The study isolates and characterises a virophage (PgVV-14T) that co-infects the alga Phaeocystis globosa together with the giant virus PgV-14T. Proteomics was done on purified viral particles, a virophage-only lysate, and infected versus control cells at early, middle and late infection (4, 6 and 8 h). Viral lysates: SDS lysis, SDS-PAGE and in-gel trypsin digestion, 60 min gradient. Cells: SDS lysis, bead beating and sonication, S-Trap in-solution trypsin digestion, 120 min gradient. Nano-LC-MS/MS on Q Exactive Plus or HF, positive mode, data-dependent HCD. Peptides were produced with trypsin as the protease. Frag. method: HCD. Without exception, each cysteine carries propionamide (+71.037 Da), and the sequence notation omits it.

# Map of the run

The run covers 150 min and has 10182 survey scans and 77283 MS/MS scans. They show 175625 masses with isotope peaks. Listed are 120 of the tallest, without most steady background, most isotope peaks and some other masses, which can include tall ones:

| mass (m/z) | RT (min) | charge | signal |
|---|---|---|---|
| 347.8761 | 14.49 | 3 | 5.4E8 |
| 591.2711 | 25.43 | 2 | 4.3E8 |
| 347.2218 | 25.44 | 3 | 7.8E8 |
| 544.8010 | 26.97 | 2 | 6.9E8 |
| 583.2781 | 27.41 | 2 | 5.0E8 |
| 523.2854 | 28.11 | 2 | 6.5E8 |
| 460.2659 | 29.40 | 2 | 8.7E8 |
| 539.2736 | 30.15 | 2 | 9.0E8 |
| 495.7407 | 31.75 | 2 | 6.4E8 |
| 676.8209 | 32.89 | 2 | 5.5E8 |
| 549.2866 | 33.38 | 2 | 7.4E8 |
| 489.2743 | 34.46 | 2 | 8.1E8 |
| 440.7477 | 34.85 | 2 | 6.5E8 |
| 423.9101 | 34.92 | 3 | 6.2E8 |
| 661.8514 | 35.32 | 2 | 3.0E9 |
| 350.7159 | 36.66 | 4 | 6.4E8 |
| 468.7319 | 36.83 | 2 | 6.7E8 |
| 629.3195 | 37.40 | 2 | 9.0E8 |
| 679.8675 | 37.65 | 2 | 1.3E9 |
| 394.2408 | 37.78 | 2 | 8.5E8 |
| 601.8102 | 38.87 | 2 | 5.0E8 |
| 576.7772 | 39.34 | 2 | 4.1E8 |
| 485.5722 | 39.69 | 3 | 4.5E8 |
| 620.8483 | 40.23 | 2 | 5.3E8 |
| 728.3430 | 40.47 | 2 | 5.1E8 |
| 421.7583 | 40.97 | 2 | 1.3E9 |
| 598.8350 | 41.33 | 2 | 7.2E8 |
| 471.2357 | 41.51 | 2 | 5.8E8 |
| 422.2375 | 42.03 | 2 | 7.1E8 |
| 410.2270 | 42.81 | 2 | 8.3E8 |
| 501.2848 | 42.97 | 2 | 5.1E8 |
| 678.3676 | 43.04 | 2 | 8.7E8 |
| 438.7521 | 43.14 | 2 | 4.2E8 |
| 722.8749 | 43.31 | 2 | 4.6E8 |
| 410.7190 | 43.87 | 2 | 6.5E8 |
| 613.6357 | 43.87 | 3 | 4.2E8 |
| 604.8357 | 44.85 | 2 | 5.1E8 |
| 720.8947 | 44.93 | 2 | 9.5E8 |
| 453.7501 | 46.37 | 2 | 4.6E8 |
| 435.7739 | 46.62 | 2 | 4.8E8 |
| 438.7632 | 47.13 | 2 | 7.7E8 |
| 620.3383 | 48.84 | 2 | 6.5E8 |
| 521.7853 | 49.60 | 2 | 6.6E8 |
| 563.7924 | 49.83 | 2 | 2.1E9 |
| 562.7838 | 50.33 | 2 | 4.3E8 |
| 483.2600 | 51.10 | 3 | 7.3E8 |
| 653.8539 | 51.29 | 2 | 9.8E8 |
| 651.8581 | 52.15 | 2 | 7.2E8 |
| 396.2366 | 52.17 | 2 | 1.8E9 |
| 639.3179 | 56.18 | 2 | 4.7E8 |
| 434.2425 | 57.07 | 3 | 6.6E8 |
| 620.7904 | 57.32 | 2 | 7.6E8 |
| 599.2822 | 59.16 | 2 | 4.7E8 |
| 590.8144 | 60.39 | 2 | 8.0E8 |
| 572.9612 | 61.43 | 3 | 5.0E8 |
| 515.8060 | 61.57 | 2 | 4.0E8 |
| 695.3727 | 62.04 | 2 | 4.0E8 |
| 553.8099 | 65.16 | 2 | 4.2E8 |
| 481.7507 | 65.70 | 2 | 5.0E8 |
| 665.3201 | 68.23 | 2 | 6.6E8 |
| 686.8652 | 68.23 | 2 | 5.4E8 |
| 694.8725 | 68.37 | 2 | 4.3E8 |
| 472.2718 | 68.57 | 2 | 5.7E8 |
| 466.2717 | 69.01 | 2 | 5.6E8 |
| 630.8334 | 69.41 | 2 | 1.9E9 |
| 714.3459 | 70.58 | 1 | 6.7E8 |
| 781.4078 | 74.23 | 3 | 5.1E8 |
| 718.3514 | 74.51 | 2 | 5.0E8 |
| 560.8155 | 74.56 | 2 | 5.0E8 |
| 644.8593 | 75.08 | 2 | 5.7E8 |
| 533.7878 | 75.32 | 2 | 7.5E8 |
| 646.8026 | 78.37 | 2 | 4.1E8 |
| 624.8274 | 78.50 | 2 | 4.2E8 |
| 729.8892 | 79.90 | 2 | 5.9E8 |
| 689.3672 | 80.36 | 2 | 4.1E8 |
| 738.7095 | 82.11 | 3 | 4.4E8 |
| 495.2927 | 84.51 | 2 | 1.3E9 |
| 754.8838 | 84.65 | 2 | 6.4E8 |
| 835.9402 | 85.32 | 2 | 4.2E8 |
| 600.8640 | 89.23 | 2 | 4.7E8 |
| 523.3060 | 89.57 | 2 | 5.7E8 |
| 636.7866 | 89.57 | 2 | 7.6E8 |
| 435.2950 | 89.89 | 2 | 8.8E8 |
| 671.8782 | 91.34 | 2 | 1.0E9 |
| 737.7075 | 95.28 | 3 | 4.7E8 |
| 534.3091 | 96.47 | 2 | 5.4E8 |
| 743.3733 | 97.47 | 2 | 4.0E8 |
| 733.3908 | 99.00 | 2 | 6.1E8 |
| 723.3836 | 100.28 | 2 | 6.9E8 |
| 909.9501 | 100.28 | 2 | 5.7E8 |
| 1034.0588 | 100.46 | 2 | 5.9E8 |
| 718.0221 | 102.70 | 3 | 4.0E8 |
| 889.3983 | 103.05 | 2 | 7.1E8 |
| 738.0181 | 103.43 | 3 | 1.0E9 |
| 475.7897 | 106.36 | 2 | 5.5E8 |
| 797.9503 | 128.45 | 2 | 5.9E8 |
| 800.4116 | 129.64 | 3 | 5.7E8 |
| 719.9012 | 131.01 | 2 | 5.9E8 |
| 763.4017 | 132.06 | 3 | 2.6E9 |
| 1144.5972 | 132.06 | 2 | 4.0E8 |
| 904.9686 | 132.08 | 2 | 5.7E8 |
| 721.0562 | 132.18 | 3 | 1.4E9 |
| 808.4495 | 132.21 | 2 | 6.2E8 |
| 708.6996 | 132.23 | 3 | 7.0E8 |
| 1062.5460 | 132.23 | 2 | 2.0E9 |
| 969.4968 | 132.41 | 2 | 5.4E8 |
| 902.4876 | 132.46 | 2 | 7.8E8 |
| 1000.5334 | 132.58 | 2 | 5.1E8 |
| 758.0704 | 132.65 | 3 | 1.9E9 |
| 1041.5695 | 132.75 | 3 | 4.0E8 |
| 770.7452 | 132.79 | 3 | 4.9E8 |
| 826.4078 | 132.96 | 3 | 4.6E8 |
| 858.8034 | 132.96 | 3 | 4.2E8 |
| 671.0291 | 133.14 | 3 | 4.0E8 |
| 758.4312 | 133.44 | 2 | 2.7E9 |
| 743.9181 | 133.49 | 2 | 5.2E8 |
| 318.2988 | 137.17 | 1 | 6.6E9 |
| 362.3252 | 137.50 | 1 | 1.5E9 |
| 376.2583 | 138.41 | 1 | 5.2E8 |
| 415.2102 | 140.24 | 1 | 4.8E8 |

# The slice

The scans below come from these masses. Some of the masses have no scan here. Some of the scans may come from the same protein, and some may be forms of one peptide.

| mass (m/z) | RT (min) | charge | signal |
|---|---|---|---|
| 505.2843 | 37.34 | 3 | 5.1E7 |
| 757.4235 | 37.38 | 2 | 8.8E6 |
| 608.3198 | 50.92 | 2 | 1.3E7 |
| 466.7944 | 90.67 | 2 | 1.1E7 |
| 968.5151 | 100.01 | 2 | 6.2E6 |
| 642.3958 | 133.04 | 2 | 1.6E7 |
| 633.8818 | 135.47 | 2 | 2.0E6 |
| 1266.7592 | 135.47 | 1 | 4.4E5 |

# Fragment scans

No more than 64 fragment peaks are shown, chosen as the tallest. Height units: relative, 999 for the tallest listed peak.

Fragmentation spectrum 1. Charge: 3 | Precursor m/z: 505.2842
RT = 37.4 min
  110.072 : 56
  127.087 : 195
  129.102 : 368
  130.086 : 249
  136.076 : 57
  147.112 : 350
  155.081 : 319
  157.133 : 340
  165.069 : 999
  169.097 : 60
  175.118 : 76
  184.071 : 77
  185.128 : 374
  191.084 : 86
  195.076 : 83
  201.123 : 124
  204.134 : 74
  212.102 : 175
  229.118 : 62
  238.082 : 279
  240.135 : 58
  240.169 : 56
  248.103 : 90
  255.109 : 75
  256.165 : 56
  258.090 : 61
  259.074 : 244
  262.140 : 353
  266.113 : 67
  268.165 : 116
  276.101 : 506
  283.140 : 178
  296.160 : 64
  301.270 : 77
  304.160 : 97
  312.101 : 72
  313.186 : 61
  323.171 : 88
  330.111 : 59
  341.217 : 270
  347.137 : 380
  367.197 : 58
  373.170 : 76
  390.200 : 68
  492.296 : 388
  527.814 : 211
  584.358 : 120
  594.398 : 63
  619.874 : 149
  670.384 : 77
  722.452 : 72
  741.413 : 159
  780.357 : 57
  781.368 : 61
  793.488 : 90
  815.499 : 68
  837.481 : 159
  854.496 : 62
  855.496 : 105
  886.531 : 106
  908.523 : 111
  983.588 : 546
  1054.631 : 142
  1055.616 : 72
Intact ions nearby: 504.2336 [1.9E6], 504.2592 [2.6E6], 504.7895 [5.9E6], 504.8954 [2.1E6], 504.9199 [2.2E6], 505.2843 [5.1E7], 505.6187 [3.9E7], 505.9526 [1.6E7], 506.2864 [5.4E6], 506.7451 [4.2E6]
Assigned peaks:
y1+	147.112
y2+	262.140
y3+	390.200
y7+	815.499
y8+	886.531
y9+	983.588
y9++	492.296
y10+	1054.631
y10++	527.814
y11++	584.358
y12++	619.874
b2+	276.101
b3+	347.137
y1-H2O+	129.102
y1-NH3+	130.086
y3-NH3+	373.170
b2-CH4SO+	212.102
b2-H2O+	258.090
b2-NH3+	259.074
b3-CH4SO+	283.140
b3-NH3+	330.111
a2+	248.103
internal-APA	240.135
internal-AIA	256.165
internal-QAI	313.186
internal-VLQ	341.217
internal-PAAK(+14.02)VL	594.398
Shortlist:
* M(+15.99)QAIAPAAK(+14.02)VLQDK (0.85)
* something else (0.15)
From: Membrane insertase YidC/Oxa/ALB C-terminal domain-containing protein (PANT1444_LOCUS7230, A0A7S0ED68, Phaeocystis antarctica)

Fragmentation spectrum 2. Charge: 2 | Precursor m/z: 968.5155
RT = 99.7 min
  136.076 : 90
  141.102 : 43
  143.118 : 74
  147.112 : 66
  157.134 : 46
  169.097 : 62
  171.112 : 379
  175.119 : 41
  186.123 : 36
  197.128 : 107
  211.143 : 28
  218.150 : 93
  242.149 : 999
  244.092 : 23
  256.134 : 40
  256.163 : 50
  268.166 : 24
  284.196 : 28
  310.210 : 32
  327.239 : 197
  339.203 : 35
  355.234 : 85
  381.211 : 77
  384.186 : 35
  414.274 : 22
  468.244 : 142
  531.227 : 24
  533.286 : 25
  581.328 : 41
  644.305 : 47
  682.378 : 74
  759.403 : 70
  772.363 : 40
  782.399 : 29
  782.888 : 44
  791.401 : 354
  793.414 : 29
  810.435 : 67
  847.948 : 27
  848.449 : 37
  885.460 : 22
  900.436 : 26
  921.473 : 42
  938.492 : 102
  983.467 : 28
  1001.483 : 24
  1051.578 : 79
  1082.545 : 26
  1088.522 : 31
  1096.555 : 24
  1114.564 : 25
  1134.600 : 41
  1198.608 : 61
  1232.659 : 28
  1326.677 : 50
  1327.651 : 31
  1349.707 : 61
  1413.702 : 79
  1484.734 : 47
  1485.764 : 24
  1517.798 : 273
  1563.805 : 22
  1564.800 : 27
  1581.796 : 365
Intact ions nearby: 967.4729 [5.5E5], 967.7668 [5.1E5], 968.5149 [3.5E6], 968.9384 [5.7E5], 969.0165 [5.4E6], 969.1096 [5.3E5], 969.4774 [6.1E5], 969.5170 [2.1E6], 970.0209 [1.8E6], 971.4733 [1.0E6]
Assigned peaks:
y1+	147.112
y2+	218.150
y3+	381.211
y4+	468.244
y5+	581.328
y6+	682.378
y7+	810.435
y8+	938.492
y9+	1051.578
y10+	1198.608
y11+	1326.677
y12+	1413.702
y13+	1484.734
y14+	1581.796
y14++	791.401
y15++	847.948
b2+	171.112
b3+	242.149
b4+	355.234
y7-NH3+	793.414
y8-NH3+	921.473
y12-CH4SO+	1349.707
y14-CH4SO+	1517.798
y14-CH4SO++	759.403
y14-H2O++	782.399
y14-NH3++	782.888
a2+	143.118
a4+	327.239
internal-PA-CO	141.102
internal-PA	169.097
internal-LP	211.143
internal-AAL	256.163
internal-PASQ	384.186
internal-PASQM(+15.99)I	644.305
immonium Y	136.076
y15++ M+1	848.449
Shortlist:
* VAALPASQM(+15.99)IQQTLSYAK (0.99)
From: PCI domain-containing protein (PANT1444_LOCUS2478, A0A7S0E0Y0, Phaeocystis antarctica)

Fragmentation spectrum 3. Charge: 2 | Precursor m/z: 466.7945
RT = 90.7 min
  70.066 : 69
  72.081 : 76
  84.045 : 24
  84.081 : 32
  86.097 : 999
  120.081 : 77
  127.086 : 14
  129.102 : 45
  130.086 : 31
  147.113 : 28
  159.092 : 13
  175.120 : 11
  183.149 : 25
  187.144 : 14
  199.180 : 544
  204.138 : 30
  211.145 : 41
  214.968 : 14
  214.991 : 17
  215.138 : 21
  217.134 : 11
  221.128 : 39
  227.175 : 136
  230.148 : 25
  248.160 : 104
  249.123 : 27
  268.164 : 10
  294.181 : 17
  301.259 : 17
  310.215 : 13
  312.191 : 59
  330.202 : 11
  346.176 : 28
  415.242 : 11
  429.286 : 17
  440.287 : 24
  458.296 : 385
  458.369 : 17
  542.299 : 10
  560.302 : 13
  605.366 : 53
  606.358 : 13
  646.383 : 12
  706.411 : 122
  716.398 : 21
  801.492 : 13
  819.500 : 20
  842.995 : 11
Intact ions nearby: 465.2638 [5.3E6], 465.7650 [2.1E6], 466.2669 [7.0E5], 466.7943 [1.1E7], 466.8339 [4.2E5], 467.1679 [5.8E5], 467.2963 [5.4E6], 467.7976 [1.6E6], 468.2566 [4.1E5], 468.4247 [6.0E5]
Assigned peaks:
y1+	147.113
y2+	248.160
y4+	458.296
y5+	605.366
y6+	706.411
y7+	819.500
b2+	227.175
y1-H2O+	129.102
y1-NH3+	130.086
y2-H2O+	230.148
y4-H2O+	440.287
y5-H2O++	294.181
y7-H2O+	801.492
b3-H2O+	310.215
a2+	199.180
internal-PL-CO	183.149
internal-LT-CO	187.144
internal-PL	211.145
internal-LT	215.138
internal-TF-CO	221.128
internal-TF	249.123
internal-PLT	312.191
internal-TFP	346.176
immonium P	70.066
immonium K-NH3	84.081
immonium L/I	86.097
immonium F	120.081
Shortlist:
* LLTFPLTK (0.99)
From: Membrane insertase YidC/Oxa/ALB C-terminal domain-containing protein (PANT1444_LOCUS7230, A0A7S0ED68, Phaeocystis antarctica)

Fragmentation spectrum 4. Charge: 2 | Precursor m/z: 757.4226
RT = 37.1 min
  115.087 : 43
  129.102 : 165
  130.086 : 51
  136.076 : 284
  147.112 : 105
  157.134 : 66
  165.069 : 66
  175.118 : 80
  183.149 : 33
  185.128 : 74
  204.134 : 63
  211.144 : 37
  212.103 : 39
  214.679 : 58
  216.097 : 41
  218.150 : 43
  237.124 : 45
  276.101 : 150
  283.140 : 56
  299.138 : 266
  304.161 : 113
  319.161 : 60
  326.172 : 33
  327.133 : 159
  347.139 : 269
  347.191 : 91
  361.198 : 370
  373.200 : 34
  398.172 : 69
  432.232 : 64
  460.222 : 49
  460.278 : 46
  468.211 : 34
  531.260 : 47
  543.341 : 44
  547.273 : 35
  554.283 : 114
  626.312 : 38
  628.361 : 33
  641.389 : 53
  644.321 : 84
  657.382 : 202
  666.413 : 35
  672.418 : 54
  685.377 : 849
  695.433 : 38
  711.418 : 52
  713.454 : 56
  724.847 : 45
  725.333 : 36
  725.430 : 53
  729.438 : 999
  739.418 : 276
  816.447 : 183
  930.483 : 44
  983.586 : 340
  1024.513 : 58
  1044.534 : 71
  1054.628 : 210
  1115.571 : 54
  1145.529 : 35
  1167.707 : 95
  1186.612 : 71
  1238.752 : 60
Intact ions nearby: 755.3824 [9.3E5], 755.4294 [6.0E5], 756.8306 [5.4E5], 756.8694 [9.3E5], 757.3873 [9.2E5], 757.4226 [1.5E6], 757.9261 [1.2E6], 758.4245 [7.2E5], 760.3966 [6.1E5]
Assigned peaks: no assignments
Shortlist: unknown

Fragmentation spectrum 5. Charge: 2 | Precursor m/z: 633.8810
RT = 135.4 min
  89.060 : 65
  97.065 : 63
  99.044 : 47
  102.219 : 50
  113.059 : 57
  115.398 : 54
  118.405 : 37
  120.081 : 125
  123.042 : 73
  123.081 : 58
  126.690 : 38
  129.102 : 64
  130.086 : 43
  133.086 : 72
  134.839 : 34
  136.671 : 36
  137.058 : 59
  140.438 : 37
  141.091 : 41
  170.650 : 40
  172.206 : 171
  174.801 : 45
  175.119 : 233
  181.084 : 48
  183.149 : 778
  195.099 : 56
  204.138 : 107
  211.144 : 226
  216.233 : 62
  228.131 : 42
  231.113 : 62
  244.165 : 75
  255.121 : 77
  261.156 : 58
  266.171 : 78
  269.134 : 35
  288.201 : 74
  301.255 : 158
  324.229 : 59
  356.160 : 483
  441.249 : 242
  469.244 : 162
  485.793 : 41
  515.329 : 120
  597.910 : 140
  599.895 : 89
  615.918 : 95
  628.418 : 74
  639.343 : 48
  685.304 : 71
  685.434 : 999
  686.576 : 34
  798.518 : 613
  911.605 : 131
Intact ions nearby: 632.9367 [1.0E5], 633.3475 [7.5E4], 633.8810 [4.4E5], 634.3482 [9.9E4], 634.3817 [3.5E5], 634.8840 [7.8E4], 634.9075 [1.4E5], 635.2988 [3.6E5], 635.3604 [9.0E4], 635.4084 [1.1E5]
Assigned peaks:
y1+	175.119
y2+	288.201
y4+	515.329
y5+	628.418
y6+	685.434
y7+	798.518
y8+	911.605
b3+	356.160
b4+	469.244
b6+	639.343
a2+	231.113
a4+	441.249
internal-PI-CO	183.149
internal-PI	211.144
internal-PIL	324.229
immonium F	120.081
Shortlist:
* (-17.03)-QFPILGLNLLR (0.99)
From: PCI domain-containing protein (PANT1444_LOCUS2478, A0A7S0E0Y0, Phaeocystis antarctica)

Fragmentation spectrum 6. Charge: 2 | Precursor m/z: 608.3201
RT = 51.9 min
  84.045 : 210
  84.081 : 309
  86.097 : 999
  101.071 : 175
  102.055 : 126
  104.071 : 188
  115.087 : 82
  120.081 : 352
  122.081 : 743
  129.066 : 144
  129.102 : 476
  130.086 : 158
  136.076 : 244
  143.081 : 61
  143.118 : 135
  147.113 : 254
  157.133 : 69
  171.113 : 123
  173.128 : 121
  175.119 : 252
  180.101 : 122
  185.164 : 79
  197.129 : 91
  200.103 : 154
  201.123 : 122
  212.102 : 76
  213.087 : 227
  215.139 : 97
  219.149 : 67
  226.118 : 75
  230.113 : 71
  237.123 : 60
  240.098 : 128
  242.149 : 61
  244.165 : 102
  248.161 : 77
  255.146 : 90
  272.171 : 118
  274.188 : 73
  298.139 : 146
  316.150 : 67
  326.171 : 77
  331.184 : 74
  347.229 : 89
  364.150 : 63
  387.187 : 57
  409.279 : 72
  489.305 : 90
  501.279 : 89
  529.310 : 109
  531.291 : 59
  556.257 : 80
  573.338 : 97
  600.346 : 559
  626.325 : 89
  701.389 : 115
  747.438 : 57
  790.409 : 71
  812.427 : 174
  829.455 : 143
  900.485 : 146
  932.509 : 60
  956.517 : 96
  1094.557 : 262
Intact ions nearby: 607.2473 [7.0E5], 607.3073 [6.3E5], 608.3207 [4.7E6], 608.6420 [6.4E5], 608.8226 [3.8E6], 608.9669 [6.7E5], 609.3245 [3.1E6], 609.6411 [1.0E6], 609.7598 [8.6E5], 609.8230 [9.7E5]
Assigned peaks:
y1+	175.119
y2+	274.188
y5+	573.338
y6+	701.389
y7+	829.455
y8+	900.485
b3+	316.150
b4+	387.187
y7-NH3+	812.427
b3-H2O+	298.139
immonium E-H2O	84.045
immonium L/I	86.097
immonium Q	101.071
immonium E	102.055
Shortlist:
* DSLAQQAVEVR (0.99)
From: Sulfatase-modifying factor enzyme-like domain-containing protein (PANT1444_LOCUS17670, A0A7S0HX92, Phaeocystis antarctica)

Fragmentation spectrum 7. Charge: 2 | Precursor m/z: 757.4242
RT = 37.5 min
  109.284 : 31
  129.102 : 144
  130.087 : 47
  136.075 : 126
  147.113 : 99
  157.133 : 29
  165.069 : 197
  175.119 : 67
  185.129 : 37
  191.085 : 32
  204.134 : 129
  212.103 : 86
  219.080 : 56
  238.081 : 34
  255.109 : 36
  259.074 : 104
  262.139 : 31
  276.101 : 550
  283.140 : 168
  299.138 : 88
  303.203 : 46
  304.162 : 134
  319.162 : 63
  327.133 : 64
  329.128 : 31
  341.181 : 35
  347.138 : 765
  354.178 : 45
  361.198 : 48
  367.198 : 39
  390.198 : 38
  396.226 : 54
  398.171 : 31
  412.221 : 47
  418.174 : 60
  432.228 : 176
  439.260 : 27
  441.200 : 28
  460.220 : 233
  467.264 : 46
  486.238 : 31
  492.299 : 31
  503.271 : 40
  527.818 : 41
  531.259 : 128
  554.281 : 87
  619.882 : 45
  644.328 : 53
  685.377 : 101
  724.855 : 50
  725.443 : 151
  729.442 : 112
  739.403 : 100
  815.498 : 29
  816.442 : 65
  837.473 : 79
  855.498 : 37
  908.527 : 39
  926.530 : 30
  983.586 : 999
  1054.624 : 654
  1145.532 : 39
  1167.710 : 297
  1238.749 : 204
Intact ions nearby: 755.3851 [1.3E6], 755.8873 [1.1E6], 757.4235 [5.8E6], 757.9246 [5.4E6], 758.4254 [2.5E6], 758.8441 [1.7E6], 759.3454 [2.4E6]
Same neutral mass as scan 1, at another charge and at about the same time. The peaks in common include scan 1's y2+, y3+, y7+, y9+, y9++, y10+, y10++ and y12++.
Assigned peaks:
y1+	147.113
y2+	262.139
y3+	390.198
y7+	815.498
y9+	983.586
y9++	492.299
y10+	1054.624
y10++	527.818
y11+	1167.710
y12+	1238.749
y12++	619.882
b2+	276.101
b3+	347.138
b4+	460.220
b5+	531.259
y1-H2O+	129.102
y1-NH3+	130.087
b2-CH4SO+	212.103
b2-NH3+	259.074
b3-CH4SO+	283.140
b3-H2O+	329.128
b4-CH4SO+	396.226
b5-CH4SO+	467.264
a4+	432.228
internal-AI-CO	157.133
internal-AI	185.129
Shortlist:
* M(+15.99)QAIAPAAK(+14.02)VLQDK (0.85)
* something else (0.15)
From: Membrane insertase YidC/Oxa/ALB C-terminal domain-containing protein (PANT1444_LOCUS7230, A0A7S0ED68, Phaeocystis antarctica)

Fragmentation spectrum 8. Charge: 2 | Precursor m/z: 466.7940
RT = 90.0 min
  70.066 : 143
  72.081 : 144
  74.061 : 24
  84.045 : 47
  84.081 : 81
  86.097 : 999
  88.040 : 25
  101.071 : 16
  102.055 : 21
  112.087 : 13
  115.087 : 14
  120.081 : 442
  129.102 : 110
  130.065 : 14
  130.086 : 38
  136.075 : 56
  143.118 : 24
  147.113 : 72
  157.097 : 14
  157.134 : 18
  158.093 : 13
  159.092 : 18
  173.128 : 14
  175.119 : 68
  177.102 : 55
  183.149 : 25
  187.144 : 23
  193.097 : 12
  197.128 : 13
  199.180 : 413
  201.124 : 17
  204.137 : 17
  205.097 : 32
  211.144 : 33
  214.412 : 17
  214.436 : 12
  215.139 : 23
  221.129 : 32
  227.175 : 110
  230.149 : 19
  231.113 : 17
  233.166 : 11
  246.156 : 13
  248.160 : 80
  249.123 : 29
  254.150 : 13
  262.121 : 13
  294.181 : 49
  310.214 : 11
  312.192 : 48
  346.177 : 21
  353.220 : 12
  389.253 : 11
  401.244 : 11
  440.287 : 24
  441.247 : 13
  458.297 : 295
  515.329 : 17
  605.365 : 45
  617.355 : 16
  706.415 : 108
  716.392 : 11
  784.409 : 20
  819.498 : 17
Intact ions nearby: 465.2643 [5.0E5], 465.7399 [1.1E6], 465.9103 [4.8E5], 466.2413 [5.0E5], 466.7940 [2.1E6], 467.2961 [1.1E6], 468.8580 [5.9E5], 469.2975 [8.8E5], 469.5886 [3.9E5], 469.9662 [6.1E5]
The same precursor as scan 3. The peaks in common include scan 3's b2+, y1+, y2+, y4+, y5+, y6+ and y7+.
Assigned peaks:
y1+	147.113
y2+	248.160
y4+	458.297
y5+	605.365
y6+	706.415
y7+	819.498
b2+	227.175
y1-H2O+	129.102
y1-NH3+	130.086
y2-H2O+	230.149
y4-H2O+	440.287
y5-H2O++	294.181
y7-H2O++	401.244
b3-H2O+	310.214
a2+	199.180
internal-PL-CO	183.149
internal-LT-CO	187.144
internal-LT-H2O	197.128
internal-PL	211.144
internal-LT	215.139
internal-TF-CO	221.129
internal-TF-H2O	231.113
internal-TF	249.123
internal-PLT	312.192
internal-TFP	346.177
immonium P	70.066
immonium T	74.061
immonium K-NH3	84.081
immonium L/I	86.097
immonium F	120.081
Shortlist:
* LLTFPLTK (0.99)
From: Membrane insertase YidC/Oxa/ALB C-terminal domain-containing protein (PANT1444_LOCUS7230, A0A7S0ED68, Phaeocystis antarctica)

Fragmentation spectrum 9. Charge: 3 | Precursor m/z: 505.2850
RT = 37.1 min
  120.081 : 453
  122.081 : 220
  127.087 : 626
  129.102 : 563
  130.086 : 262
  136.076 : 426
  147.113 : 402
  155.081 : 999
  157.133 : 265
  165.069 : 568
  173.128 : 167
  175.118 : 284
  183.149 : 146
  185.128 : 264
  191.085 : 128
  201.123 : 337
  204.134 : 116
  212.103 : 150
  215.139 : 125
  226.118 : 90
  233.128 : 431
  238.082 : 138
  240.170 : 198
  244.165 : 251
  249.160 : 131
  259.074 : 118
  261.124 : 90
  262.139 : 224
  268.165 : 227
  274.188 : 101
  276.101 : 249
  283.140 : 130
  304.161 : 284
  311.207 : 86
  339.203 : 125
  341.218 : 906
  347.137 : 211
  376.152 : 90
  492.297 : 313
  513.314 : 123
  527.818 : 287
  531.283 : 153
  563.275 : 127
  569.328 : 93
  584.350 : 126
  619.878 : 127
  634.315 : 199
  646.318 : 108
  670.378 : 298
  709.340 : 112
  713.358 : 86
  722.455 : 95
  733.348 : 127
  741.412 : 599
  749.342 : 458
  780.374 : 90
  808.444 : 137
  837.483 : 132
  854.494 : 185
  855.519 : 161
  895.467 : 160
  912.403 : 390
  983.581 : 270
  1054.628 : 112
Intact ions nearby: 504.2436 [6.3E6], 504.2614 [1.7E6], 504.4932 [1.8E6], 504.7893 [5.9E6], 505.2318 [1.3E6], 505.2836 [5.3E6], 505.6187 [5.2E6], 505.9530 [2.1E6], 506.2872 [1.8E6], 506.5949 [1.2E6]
Assigned peaks:
y1+	147.113
y2+	262.139
y9+	983.581
y9++	492.297
y10+	1054.628
y10++	527.818
y11++	584.350
y12++	619.878
b2+	276.101
b3+	347.137
y1-H2O+	129.102
y1-NH3+	130.086
b2-CH4SO+	212.103
b2-NH3+	259.074
b3-CH4SO+	283.140
b9-NH3+	895.467
Shortlist:
* M(+15.99)QAIAPAAK(+14.02)VLQDK (0.30)
* something else (0.70)
From: Membrane insertase YidC/Oxa/ALB C-terminal domain-containing protein (PANT1444_LOCUS7230, A0A7S0ED68, Phaeocystis antarctica), if the peptide is right

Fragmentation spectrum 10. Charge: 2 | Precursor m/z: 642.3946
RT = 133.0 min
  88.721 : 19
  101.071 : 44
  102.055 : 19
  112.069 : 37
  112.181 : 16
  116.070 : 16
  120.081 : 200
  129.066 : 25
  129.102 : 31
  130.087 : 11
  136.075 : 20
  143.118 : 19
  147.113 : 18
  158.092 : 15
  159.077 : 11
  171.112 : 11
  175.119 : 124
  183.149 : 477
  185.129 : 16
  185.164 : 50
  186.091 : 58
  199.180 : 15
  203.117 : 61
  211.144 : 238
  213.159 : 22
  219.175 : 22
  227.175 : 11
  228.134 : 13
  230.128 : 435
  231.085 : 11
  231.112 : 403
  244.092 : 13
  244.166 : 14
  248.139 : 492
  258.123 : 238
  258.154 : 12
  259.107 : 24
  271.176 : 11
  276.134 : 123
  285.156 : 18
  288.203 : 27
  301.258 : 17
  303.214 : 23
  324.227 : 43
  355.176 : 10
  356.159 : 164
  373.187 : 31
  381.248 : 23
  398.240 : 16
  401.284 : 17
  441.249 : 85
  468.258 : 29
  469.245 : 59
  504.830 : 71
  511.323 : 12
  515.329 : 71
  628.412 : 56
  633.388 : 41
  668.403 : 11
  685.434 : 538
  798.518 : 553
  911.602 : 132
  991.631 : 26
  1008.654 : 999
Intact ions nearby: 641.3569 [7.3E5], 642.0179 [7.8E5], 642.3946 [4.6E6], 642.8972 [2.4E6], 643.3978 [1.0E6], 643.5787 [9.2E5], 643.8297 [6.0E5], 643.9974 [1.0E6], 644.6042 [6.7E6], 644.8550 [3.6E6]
Relative to scan 5, the neutral mass is about 17.03 Da heavier. Recurring here: scan 5's y1+, y2+, y4+, y5+, y6+, y7+ and y8+. Moved by the same mass: scan 5's b3+ to 373.187.
Assigned peaks:
y1+	175.119
y2+	288.203
y3+	401.284
y4+	515.329
y5+	628.412
y6+	685.434
y7+	798.518
y8+	911.602
y9+	1008.654
y9++	504.830
b2+	276.134
b3+	373.187
y1-NH3+	158.092
y2-NH3+	271.176
y6-NH3+	668.403
y9-NH3+	991.631
b2-H2O+	258.123
b2-NH3+	259.107
b3-H2O+	355.176
b3-NH3+	356.159
b4-H2O+	468.258
b4-NH3+	469.245
a1+	101.071
a2+	248.139
p-H2O++	633.388
internal-LG-CO	143.118
internal-LG	171.112
internal-PI-CO	183.149
internal-IL-CO	199.180
internal-PI	211.144
internal-IL	227.175
internal-LN	228.134
internal-GLN	285.156
internal-PIL	324.227
internal-PILG	381.248
internal-LGLN	398.240
immonium F	120.081
Shortlist:
* QFPILGLNLLR (0.99)
From: PCI domain-containing protein (PANT1444_LOCUS2478, A0A7S0E0Y0, Phaeocystis antarctica)

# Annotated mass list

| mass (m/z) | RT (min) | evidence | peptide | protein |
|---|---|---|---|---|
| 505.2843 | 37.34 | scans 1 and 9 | M(+15.99)QAIAPAAK(+14.02)VLQDK | Membrane insertase YidC/Oxa/ALB C-terminal domain-containing protein (A0A7S0ED68) |
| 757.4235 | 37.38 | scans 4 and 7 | M(+15.99)QAIAPAAK(+14.02)VLQDK | Membrane insertase YidC/Oxa/ALB C-terminal domain-containing protein (A0A7S0ED68) |
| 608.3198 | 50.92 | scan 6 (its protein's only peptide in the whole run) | DSLAQQAVEVR | Sulfatase-modifying factor enzyme-like domain-containing protein (A0A7S0HX92) (rests on one peptide) |
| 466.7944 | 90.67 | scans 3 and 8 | LLTFPLTK | Membrane insertase YidC/Oxa/ALB C-terminal domain-containing protein (A0A7S0ED68) |
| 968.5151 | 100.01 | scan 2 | VAALPASQM(+15.99)IQQTLSYAK | PCI domain-containing protein (A0A7S0E0Y0) |
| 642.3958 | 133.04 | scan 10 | QFPILGLNLLR | PCI domain-containing protein (A0A7S0E0Y0) |
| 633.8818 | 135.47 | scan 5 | (-17.03)-QFPILGLNLLR | PCI domain-containing protein (A0A7S0E0Y0) |
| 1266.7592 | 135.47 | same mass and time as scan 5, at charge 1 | (-17.03)-QFPILGLNLLR | PCI domain-containing protein (A0A7S0E0Y0) |

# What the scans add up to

- Scans 1, 3, 7 and 8: 2 peptides of Membrane insertase YidC/Oxa/ALB C-terminal domain-containing protein (PANT1444_LOCUS7230, A0A7S0ED68, Phaeocystis antarctica). These scans cover residues 131-138 and 147-160 of its 416 residues. Scan 9 may belong here too.
- Scans 2, 5 and 10: 2 peptides of PCI domain-containing protein (PANT1444_LOCUS2478, A0A7S0E0Y0, Phaeocystis antarctica). These scans cover residues 107-117 and 244-261 of its 267 residues.